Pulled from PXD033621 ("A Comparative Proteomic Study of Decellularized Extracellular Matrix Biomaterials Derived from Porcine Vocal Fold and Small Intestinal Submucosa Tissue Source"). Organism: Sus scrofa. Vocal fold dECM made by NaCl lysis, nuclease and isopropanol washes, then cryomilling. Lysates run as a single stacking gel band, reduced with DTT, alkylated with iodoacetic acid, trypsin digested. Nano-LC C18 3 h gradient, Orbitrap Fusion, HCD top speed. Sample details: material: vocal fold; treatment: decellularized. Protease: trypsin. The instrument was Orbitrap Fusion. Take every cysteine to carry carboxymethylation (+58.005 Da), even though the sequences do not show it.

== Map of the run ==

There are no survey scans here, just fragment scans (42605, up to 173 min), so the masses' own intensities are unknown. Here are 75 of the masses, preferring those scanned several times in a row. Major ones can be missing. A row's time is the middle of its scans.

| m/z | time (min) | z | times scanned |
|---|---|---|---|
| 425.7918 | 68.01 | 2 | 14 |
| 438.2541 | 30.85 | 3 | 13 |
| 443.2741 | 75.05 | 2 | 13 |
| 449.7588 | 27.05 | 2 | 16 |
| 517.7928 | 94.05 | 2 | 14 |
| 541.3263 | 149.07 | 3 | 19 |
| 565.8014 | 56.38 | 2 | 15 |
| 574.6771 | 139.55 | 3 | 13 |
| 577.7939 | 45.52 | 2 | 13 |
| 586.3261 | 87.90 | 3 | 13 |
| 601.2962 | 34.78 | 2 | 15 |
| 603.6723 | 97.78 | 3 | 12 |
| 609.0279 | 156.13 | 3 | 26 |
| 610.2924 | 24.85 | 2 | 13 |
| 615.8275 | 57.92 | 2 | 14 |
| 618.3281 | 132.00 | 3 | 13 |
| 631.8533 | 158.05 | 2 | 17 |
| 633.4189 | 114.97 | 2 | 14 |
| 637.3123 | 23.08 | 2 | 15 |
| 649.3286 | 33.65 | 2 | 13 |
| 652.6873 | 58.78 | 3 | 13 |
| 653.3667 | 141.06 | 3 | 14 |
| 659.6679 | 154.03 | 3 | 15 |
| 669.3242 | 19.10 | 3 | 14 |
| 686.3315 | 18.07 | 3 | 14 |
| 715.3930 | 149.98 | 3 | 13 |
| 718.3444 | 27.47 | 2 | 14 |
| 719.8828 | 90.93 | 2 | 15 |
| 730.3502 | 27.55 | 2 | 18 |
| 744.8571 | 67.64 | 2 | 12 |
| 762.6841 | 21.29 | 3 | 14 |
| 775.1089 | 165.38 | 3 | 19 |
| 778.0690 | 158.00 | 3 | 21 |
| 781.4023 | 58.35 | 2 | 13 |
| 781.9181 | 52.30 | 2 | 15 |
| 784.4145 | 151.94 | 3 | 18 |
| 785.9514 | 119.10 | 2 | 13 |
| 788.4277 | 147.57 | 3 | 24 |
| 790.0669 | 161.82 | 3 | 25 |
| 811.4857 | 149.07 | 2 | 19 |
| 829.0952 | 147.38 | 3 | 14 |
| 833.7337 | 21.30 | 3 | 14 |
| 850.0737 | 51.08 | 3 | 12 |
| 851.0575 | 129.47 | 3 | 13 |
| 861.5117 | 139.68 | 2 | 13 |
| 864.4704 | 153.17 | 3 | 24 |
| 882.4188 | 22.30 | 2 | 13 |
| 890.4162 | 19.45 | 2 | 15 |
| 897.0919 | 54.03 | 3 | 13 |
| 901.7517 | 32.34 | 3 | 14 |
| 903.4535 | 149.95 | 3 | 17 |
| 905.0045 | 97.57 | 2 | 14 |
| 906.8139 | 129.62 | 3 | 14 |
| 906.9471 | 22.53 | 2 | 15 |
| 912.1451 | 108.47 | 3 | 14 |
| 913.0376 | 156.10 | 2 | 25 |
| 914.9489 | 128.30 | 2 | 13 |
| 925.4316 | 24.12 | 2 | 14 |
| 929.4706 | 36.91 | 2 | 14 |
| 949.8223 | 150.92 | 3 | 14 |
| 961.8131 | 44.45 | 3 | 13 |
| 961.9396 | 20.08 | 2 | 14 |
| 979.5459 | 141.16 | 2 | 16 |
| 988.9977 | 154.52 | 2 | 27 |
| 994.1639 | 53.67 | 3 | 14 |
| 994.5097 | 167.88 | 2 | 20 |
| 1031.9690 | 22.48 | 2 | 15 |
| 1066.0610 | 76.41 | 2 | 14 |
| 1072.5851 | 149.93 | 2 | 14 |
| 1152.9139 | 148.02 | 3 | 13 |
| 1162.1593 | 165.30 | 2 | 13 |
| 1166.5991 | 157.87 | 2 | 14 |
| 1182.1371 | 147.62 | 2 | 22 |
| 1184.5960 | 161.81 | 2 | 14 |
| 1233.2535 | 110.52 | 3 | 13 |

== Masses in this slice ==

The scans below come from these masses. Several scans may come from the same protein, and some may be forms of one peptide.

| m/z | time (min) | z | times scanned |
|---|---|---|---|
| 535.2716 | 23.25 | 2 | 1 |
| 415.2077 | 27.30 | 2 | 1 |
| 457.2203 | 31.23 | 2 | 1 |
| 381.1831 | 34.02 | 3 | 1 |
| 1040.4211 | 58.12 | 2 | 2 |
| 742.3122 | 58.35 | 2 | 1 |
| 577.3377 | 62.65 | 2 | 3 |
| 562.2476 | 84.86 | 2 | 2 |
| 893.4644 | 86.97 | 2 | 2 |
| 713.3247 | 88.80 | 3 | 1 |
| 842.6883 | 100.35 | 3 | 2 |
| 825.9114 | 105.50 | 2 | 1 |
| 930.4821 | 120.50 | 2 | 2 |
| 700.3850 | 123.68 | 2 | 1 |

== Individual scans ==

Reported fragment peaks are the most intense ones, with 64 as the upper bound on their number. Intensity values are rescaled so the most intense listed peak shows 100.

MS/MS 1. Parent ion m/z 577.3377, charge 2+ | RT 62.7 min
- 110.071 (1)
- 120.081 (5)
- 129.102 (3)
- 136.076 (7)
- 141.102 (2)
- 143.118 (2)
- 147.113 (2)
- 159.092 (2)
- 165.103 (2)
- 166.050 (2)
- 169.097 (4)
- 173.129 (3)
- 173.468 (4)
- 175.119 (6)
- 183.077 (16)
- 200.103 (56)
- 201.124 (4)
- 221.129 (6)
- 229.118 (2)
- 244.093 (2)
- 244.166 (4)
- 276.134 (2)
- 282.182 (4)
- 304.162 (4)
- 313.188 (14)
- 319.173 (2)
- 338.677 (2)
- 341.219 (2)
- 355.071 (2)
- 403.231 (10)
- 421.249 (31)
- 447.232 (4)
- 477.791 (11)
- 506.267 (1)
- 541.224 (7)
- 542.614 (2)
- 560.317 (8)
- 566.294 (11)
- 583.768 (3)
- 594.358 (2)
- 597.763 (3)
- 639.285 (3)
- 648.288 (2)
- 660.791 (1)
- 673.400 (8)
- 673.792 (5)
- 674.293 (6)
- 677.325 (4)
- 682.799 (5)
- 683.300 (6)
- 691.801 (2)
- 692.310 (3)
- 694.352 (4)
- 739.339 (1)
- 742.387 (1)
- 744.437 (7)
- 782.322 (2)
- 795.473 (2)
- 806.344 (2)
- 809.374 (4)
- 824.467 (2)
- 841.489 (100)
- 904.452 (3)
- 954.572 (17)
Top hit: AQLPALLQSGR (prob. 0.99)
Protein: Collagen alpha-1(XXI) chain (COL21A1, A0A5G2RDN7)
Annotated peaks: 141.10 [int(PA-CO)] | 169.10 [int(PA)] | 175.12 [y1] | 183.08 [b2-NH3] | 200.10 [b2] | 282.18 [int(LPA)] | 313.19 [b3] | 319.17 [y3] | 421.25 [y8++] | 447.23 [y4] | 477.79 [y9++] | 560.32 [y5] | 594.36 [b6] | 673.40 [y6] | 744.44 [y7] | 824.47 [y8-NH3] | 841.49 [y8] | 954.57 [y9]

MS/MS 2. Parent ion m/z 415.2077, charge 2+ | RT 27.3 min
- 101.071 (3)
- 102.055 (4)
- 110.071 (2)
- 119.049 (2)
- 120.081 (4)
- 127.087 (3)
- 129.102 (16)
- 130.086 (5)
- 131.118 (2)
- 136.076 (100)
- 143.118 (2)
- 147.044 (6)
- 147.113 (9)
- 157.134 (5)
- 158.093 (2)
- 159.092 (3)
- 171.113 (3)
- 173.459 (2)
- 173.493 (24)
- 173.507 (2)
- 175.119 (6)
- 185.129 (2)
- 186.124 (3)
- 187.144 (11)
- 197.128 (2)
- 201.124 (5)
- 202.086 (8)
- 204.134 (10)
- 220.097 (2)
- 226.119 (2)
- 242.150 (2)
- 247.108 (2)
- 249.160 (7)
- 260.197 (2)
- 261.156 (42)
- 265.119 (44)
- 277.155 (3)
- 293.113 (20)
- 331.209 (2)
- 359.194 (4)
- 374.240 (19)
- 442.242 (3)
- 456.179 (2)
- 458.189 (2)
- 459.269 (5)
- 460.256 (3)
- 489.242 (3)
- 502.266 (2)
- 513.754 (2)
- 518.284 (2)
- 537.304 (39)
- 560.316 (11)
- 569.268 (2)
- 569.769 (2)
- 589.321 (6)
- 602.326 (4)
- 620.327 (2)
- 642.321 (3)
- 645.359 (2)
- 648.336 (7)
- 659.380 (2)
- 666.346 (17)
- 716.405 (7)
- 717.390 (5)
Top hit: YEYLGGK (prob. 0.99)
Protein: Plasminogen (PLG, P06867)
Annotated peaks: 102.06 [imm E] | 129.10 [y1-H2O] | 130.09 [y1-NH3] | 136.08 [imm Y] | 143.12 [int(LG-CO)] | 147.11 [y1] | 171.11 [int(LG)] | 186.12 [y2-H2O] | 204.13 [y2] | 249.16 [int(YL-CO)] | 261.16 [y3] | 265.12 [a2] | 277.16 [int(YL)] | 293.11 [b2] | 374.24 [y4] | 456.18 [b3] | 537.30 [y5] | 648.34 [y6-H2O] | 666.35 [y6]

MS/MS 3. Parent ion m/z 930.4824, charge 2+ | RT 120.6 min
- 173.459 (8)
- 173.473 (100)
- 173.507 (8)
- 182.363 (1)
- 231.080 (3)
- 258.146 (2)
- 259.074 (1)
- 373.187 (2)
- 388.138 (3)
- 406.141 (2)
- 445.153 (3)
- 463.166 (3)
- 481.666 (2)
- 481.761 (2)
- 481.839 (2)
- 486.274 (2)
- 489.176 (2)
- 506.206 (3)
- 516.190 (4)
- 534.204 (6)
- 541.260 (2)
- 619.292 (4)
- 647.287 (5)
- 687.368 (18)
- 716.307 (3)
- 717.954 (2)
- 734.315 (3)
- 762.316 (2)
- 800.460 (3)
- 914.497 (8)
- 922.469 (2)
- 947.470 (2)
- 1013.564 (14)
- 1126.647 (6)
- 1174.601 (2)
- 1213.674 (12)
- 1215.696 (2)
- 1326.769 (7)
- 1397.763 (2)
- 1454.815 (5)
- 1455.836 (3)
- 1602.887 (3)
Top hit: CPFGALSIVNLPSNLEK (prob. 0.99)
Protein: ATP-binding cassette sub-family E member 1 (ABCE1, A0A5G2QNL9)
Annotated peaks: 231.08 [a2] | 258.15 [y2-H2O] | 259.07 [b2] | 373.19 [int(PFGA)] | 388.14 [b3-H2O] | 406.14 [b3] | 445.15 [b4-H2O] | 463.17 [b4] | 486.27 [int(PFGAL)] | 506.21 [a5] | 516.19 [b5-H2O] | 534.20 [b5] | 541.26 [int(PSNLE)] | 619.29 [a6] | 647.29 [b6] | 687.37 [y6] | 716.31 [b7-H2O] | 734.32 [b7] | 800.46 [y7] | 914.50 [y8] | 1013.56 [y9] | 1126.65 [y10] | 1213.67 [y11] | 1326.77 [y12] | 1454.82 [y14]

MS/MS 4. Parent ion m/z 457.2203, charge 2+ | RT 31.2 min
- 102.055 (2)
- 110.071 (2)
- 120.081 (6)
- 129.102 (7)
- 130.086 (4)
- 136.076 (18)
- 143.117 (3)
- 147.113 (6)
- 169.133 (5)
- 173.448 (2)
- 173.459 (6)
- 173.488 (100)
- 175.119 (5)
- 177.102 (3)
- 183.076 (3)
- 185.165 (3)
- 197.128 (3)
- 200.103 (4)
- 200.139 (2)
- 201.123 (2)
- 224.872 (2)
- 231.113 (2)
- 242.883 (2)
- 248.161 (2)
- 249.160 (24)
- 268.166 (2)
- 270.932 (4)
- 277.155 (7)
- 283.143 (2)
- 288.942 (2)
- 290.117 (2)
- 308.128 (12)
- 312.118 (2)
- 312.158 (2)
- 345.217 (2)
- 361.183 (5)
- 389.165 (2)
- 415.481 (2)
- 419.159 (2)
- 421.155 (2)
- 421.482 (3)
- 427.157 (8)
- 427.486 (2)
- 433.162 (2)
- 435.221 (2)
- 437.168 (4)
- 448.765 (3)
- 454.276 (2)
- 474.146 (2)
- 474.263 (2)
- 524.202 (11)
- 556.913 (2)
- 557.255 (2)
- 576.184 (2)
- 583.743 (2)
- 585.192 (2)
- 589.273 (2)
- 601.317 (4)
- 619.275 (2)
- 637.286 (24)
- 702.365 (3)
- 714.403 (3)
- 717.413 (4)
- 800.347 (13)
Top hit: IYLSECK (prob. 0.99)
Protein: Plasminogen (PLG, P06867)
Annotated peaks: 102.06 [imm E] | 129.10 [y1-H2O] | 130.09 [y1-NH3] | 136.08 [imm Y] | 147.11 [y1] | 249.16 [a2] | 277.16 [b2] | 290.12 [y2-H2O] | 308.13 [y2] | 419.16 [y3-H2O] | 437.17 [y3] | 524.20 [y4] | 619.28 [y5-H2O] | 637.29 [y5] | 800.35 [y6]

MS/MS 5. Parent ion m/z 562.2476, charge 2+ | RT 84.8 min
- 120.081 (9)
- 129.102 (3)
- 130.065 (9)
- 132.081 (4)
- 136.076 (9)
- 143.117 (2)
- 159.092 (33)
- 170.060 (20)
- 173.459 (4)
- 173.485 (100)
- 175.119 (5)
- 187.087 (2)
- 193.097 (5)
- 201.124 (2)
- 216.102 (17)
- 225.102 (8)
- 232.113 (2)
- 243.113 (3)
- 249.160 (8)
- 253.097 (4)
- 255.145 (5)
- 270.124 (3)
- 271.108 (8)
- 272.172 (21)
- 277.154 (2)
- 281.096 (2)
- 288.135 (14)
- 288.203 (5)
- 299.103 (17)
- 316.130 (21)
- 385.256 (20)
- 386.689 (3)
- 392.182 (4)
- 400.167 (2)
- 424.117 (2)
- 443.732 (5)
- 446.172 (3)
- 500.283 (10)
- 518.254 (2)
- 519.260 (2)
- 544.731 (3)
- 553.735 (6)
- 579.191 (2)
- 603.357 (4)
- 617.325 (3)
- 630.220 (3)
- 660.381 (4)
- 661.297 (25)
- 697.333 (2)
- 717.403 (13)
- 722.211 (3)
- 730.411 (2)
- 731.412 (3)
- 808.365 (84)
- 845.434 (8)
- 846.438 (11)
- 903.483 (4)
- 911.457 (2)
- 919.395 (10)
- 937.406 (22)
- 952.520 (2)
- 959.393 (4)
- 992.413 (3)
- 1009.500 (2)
Top hit: WEFCDIPR (prob. 0.99)
Protein: Plasminogen (PLG, P06867)
Annotated peaks: 120.08 [imm F] | 159.09 [imm W] | 175.12 [y1] | 255.15 [y2-NH3] | 272.17 [y2] | 288.14 [a2] | 316.13 [b2] | 385.26 [y3] | 424.12 [int(FCD)] | 500.28 [y4] | 553.74 [prec-NH3++] | 661.30 [y5] | 808.37 [y6] | 919.40 [y7-H2O] | 937.41 [y7]

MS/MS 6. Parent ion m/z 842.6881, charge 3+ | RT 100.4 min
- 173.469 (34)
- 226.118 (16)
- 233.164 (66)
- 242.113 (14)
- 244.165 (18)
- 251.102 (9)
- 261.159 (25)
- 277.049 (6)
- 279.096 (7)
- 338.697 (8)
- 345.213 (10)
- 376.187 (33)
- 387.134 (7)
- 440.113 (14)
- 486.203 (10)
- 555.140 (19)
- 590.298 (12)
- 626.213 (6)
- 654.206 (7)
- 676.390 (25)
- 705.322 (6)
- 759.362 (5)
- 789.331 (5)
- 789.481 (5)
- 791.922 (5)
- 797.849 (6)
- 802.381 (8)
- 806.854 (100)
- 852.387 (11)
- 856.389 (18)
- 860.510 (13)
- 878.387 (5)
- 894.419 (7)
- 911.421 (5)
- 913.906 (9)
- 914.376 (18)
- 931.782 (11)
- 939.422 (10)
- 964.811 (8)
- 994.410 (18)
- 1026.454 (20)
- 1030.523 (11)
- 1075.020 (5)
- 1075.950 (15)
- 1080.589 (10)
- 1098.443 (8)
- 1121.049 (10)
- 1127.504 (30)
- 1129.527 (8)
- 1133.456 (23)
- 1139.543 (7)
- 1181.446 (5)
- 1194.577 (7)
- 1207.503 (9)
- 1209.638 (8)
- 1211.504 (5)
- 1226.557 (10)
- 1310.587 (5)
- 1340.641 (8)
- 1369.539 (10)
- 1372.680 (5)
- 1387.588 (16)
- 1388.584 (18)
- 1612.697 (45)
Top hit: LFDYCDVPQCVTSSFDCGKPK (prob. 0.99)
Protein: Plasminogen (PLG, P06867)
Annotated peaks: 226.12 [int(PQ)] | 233.16 [a2] | 244.17 [y2] | 251.10 [int(DY-CO)] | 261.16 [b2] | 277.05 [int(CD)] | 279.10 [int(DY)] | 376.19 [b3] | 387.13 [int(PQC)] | 440.11 [int(DYC)] | 486.20 [int(VPQC)] | 555.14 [int(DYCD)] | 590.30 [y5] | 705.32 [y6] | 797.85 [y14-H2O++] | 806.85 [y14++] | 852.39 [y7] | 856.39 [y15++] | 913.91 [y16++] | 939.42 [y8] | 994.41 [y17++] | 1026.45 [y9] | 1075.95 [y18++] | 1127.50 [y10] | 1133.46 [y19++] | 1226.56 [y11] | 1387.59 [y12] | 1388.58 [y12 M+1] | 1612.70 [y14]

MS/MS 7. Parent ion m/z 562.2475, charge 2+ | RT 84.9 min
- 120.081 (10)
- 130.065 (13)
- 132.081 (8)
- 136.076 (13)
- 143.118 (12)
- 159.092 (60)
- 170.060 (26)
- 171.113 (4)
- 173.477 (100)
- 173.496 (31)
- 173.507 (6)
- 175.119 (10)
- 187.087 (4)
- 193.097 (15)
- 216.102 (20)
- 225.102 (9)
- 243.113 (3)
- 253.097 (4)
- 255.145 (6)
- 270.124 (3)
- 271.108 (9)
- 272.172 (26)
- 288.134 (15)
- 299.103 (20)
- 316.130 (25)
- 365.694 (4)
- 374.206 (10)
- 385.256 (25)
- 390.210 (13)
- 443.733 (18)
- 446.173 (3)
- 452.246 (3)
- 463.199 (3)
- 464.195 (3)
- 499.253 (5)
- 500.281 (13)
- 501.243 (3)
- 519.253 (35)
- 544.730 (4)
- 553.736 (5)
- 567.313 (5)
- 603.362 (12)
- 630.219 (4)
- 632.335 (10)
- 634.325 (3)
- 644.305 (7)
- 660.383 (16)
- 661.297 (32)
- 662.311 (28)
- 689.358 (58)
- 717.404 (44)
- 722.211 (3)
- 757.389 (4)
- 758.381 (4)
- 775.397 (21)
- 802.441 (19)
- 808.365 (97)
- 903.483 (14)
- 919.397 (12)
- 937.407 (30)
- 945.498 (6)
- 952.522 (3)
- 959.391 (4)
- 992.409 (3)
The same precursor as scan 5 and at about the same time. Recurring here: that scan's b2, y1, y2, y3, y4, y5, y6 and y7.
Top hit: WEFCDIPR (prob. 0.99)
Protein: Plasminogen (PLG, P06867)
Annotated peaks: 120.08 [imm F] | 159.09 [imm W] | 175.12 [y1] | 255.15 [y2-NH3] | 272.17 [y2] | 288.13 [a2] | 316.13 [b2] | 385.26 [y3] | 463.20 [b3] | 500.28 [y4] | 553.74 [prec-NH3++] | 661.30 [y5] | 808.37 [y6] | 919.40 [y7-H2O] | 937.41 [y7]

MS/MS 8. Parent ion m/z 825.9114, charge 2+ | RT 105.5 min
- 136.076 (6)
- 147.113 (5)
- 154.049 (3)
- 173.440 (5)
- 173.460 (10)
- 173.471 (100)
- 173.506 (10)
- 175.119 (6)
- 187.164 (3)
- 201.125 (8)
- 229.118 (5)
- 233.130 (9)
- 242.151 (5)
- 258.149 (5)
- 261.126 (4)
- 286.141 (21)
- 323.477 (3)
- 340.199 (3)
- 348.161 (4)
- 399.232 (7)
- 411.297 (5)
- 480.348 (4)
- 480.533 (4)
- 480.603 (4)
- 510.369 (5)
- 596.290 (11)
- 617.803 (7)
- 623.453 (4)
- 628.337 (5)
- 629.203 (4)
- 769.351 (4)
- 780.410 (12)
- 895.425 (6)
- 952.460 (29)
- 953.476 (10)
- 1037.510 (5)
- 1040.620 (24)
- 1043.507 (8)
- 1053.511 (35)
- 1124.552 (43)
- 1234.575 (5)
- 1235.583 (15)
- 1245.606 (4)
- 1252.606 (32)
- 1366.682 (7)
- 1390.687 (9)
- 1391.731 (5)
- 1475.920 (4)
Top hit: ADVIQATGDAICIFR (prob. 0.99)
Protein: FACT complex subunit SSRP1 (SSRP1, A0A8D0IFL6)
Annotated peaks: 175.12 [y1] | 242.15 [int(IQ)] | 258.15 [a3] | 286.14 [b3] | 399.23 [b4] | 596.29 [y4] | 617.80 [y11-H2O++] | 780.41 [y6] | 952.46 [y8] | 1053.51 [y9] | 1124.55 [y10] | 1235.58 [y11-NH3] | 1252.61 [y11]

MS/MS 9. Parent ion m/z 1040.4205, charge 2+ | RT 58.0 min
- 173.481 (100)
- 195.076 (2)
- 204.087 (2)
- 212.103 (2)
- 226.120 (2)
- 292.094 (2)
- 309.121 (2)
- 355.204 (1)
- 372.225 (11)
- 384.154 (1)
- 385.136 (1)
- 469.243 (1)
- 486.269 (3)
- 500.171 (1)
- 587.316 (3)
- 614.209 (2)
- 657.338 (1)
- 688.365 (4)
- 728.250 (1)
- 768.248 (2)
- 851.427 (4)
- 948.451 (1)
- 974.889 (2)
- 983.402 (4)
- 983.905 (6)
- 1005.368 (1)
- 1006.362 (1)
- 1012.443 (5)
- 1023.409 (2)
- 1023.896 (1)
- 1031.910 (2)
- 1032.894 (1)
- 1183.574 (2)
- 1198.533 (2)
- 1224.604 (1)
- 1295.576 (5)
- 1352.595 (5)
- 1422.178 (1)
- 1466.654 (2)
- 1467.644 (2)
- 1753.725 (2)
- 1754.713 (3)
Top hit: NPDGDDNGPWCYTTNPQK (prob. 0.99)
Protein: Plasminogen (PLG, P06867)
Annotated peaks: 195.08 [b2-NH3] | 212.10 [b2] | 309.12 [b3-H2O] | 372.23 [y3] | 384.15 [b4] | 385.14 [int(PDGD)] | 469.24 [y4-NH3] | 486.27 [y4] | 587.32 [y5] | 614.21 [b6] | 688.37 [y6] | 728.25 [b7] | 768.25 [b8-NH3] | 851.43 [y7] | 974.89 [y17-NH3++] | 983.40 [y17++] | 983.91 [y17++ M+1] | 1012.44 [y8] | 1031.91 [prec-NH3++] | 1198.53 [y9] | 1295.58 [y10] | 1352.60 [y11] | 1466.65 [y12] | 1753.73 [y15]

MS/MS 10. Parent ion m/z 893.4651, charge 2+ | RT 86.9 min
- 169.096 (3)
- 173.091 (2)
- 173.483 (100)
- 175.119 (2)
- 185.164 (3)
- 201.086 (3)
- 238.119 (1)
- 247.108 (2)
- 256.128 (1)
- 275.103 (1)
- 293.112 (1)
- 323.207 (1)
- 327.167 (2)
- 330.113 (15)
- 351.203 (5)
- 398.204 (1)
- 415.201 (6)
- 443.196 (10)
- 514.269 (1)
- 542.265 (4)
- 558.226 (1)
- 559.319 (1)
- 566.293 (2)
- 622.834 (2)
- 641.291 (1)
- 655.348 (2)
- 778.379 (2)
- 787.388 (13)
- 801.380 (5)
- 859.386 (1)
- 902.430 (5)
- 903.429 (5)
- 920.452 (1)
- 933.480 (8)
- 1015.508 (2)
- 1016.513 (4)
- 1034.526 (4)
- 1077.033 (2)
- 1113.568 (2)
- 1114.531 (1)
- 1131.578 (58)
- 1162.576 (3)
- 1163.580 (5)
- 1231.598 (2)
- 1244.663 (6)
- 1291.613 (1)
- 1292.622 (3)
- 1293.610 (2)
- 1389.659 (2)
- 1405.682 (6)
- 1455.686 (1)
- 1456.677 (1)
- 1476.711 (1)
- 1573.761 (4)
Top hit: VIPACLPTPNYVVADR (prob. 0.99)
Protein: Plasminogen (PLG, P06867)
Annotated peaks: 175.12 [y1] | 185.16 [a2] | 330.11 [int(PAC)] | 443.20 [int(IPAC)] | 514.27 [a5] | 542.27 [b5] | 559.32 [y5] | 566.29 [y10++] | 622.83 [y11++] | 641.29 [int(PACLPT)] | 655.35 [b6] | 778.38 [y14-H2O++] | 787.39 [y14++] | 933.48 [y8] | 1016.51 [y9-H2O] | 1034.53 [y9] | 1113.57 [y10-H2O] | 1131.58 [y10] | 1244.66 [y11] | 1405.68 [y12] | 1476.71 [y13] | 1573.76 [y14]
Another precursor seems to contribute: AEEYEFLTPMEEAPK, 2+, precursor 892.41. Ions: 201.09 [b2] | 801.38 [y7] | 902.43 [y8] | 1015.51 [y9] | 1162.58 [y10]

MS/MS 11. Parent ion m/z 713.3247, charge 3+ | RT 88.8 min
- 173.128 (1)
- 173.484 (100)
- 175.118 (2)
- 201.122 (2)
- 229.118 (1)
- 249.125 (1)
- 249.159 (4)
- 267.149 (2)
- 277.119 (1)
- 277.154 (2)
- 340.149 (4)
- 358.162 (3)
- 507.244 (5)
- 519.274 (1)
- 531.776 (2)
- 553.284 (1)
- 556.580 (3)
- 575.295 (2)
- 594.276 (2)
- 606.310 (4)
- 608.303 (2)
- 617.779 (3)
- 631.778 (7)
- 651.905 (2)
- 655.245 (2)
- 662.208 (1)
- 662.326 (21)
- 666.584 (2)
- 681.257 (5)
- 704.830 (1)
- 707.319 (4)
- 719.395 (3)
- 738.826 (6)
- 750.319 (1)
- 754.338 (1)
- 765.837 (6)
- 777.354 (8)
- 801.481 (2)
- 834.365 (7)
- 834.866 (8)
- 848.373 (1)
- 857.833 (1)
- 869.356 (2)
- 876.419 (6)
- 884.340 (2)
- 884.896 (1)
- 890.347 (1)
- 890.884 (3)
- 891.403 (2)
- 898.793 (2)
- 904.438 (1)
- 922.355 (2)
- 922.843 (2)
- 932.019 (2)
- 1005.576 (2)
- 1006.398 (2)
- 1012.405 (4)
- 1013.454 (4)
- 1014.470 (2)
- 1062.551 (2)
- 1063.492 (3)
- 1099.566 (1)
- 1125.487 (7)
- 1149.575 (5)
Top hit: [Formyl]-LSELHCDQLHVDPENFR (prob. 0.55); else LS[Formyl]ELHCDQLHVDPENFR (prob. 0.30); else none of these (prob. 0.15)
Same sequence; the site is what is uncertain.
Protein: Hemoglobin subunit beta (HBB, P02067) (or a close relative)
Annotated peaks for the first candidate: 175.12 [y1] | 201.12 [a2] | 229.12 [b2] | 340.15 [b3-H2O] | 358.16 [b3] | 507.24 [y8++] | 594.28 [y14+++] | 608.30 [b5] | 631.78 [b10++] | 662.33 [y5] | 707.32 [prec-H2O+++] | 738.83 [b12++] | 765.84 [y12++] | 777.35 [y6] | 834.37 [y13++] | 834.87 [y13++ M+1] | 876.42 [y7] | 884.34 [b7] | 1012.41 [b8] | 1125.49 [b9]

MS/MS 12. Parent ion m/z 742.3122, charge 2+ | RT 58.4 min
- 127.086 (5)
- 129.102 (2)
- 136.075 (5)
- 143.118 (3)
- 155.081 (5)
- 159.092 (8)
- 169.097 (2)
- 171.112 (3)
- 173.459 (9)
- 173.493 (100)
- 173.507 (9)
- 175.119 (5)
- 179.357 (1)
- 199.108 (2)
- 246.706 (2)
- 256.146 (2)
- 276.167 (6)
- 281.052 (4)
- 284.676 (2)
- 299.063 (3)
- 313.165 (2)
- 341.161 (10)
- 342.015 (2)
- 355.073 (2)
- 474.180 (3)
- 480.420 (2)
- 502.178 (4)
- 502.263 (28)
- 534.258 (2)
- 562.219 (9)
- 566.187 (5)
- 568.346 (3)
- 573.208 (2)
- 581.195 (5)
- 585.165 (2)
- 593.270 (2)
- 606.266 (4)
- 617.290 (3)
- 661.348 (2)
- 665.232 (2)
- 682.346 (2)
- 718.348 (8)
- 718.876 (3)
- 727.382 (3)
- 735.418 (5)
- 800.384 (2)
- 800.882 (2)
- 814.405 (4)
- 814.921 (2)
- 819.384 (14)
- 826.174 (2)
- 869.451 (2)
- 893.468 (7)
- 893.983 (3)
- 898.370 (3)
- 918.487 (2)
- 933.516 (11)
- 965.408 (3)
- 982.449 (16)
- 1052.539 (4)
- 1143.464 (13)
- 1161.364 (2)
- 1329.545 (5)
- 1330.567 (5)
Top hit: GPWCYTTDPETR (prob. 0.99)
Protein: Plasminogen (PLG, P06867)
Annotated peaks: 127.09 [a2] | 136.08 [imm Y] | 155.08 [b2] | 159.09 [imm W] | 175.12 [y1] | 276.17 [y2] | 313.17 [a3] | 341.16 [b3] | 474.18 [a4] | 502.18 [b4] | 502.26 [y4] | 617.29 [y5] | 819.38 [y7] | 982.45 [y8] | 1143.46 [y9] | 1329.55 [y10]

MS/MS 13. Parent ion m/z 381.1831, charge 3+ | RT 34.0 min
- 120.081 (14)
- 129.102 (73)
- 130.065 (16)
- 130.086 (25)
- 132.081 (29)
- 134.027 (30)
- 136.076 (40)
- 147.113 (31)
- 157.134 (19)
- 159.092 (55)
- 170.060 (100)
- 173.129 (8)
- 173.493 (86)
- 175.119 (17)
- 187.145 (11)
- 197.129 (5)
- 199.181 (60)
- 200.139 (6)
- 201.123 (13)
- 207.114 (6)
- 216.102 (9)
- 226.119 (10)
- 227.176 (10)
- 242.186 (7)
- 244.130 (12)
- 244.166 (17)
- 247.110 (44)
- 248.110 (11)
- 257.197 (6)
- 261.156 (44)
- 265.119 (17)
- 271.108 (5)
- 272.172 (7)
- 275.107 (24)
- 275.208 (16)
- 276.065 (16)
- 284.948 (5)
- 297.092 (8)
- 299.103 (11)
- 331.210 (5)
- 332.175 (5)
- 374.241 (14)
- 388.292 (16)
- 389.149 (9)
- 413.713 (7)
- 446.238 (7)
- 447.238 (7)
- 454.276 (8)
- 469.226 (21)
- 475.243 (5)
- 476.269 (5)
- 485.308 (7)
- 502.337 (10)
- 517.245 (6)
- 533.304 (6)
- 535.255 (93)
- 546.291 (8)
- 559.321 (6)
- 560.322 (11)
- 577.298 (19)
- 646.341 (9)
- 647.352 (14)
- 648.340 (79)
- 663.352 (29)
Top hit: WEYCNLKK (prob. 0.99)
Protein: Plasminogen (PLG, P06867)
Annotated peaks: 129.10 [y1-H2O] | 130.09 [y1-NH3] | 136.08 [imm Y] | 147.11 [y1] | 159.09 [imm W] | 257.20 [y2-H2O] | 275.21 [y2] | 332.18 [y5++] | 388.29 [y3] | 413.71 [y6++] | 469.23 [y7-H2O++] | 485.31 [y4-NH3] | 502.34 [y4] | 663.35 [y5]

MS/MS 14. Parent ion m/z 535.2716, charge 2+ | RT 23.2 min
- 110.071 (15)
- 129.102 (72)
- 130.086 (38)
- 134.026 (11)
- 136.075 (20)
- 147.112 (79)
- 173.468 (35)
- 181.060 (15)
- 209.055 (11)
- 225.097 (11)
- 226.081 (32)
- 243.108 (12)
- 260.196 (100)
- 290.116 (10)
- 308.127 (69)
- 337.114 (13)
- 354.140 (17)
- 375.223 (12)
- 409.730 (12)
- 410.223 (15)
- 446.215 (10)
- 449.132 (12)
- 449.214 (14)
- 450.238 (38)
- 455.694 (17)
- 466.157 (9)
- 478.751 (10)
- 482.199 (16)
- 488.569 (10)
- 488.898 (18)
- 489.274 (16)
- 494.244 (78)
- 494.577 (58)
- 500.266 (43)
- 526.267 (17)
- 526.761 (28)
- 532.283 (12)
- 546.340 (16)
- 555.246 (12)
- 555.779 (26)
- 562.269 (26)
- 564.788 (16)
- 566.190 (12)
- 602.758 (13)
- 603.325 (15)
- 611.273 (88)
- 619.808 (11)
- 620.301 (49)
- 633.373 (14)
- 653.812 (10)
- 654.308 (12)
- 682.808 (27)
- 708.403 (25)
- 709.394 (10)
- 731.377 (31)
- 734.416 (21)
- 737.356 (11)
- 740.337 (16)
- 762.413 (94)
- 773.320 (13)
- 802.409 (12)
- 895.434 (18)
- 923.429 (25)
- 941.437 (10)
Top hit: RIYLSECK (prob. 0.98)
Protein: Plasminogen (PLG, P06867)
Annotated peaks: 129.10 [y1-H2O] | 130.09 [y1-NH3] | 136.08 [imm Y] | 147.11 [y1] | 290.12 [y2-H2O] | 308.13 [y2] | 526.27 [prec-H2O++] | 526.76 [prec-NH3++] | 546.34 [b4] | 633.37 [b5] | 734.42 [a6] | 762.41 [b6] | 895.43 [a7] | 923.43 [b7]

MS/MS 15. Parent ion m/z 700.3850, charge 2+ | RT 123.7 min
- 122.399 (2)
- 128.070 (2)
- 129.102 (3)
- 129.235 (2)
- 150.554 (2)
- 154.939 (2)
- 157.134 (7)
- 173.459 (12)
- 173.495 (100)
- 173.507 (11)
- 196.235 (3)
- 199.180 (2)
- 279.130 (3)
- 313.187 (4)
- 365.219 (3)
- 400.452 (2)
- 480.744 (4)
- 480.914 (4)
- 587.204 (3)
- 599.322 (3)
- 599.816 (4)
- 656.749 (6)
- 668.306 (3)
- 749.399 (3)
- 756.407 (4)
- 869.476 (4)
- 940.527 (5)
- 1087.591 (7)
Top hit: AIQFALDYLFAK (prob. 0.90)
Protein: Collagen alpha-1(XXI) chain (COL21A1, A0A5G2RDN7)
Annotated peaks: 129.10 [y1-H2O] | 157.13 [a2] | 313.19 [b3] | 365.22 [y3] | 599.32 [y10-H2O++] | 599.82 [y10-NH3++] | 756.41 [y6] | 869.48 [y7] | 940.53 [y8] | 1087.59 [y9]

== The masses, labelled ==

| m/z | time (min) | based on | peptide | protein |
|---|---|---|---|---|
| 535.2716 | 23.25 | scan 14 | RIYLSECK | PLG |
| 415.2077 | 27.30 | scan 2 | YEYLGGK | PLG |
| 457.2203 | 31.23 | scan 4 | IYLSECK | PLG |
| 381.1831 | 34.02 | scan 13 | WEYCNLKK | PLG |
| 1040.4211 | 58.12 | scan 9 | NPDGDDNGPWCYTTNPQK | PLG |
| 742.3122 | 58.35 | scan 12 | GPWCYTTDPETR | PLG |
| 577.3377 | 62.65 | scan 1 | AQLPALLQSGR | COL21A1 |
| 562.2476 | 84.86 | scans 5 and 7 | WEFCDIPR | PLG |
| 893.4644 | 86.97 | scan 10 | VIPACLPTPNYVVADR | PLG |
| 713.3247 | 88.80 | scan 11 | [Formyl]-LSELHCDQLHVDPENFR (site uncertain) | HBB (or a close relative) |
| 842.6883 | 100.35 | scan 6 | LFDYCDVPQCVTSSFDCGKPK | PLG |
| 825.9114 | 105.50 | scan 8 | ADVIQATGDAICIFR | SSRP1 |
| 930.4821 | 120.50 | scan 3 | CPFGALSIVNLPSNLEK | ABCE1 |
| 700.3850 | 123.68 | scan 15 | AIQFALDYLFAK | COL21A1 |

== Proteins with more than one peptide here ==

- Scans 1 and 15: 2 peptides of Collagen alpha-1(XXI) chain (COL21A1, A0A5G2RDN7). These scans cover residues 119-130 and 803-813 of its 957 residues.
- Scans 2, 4, 5, 6, 7, 9, 10, 12, 13 and 14: 9 peptides of Plasminogen (PLG, P06867). These scans cover residues 97-104, 161-172, 254-261, 446-453, 532-570, 680-695 and 731-737 of its 809 residues.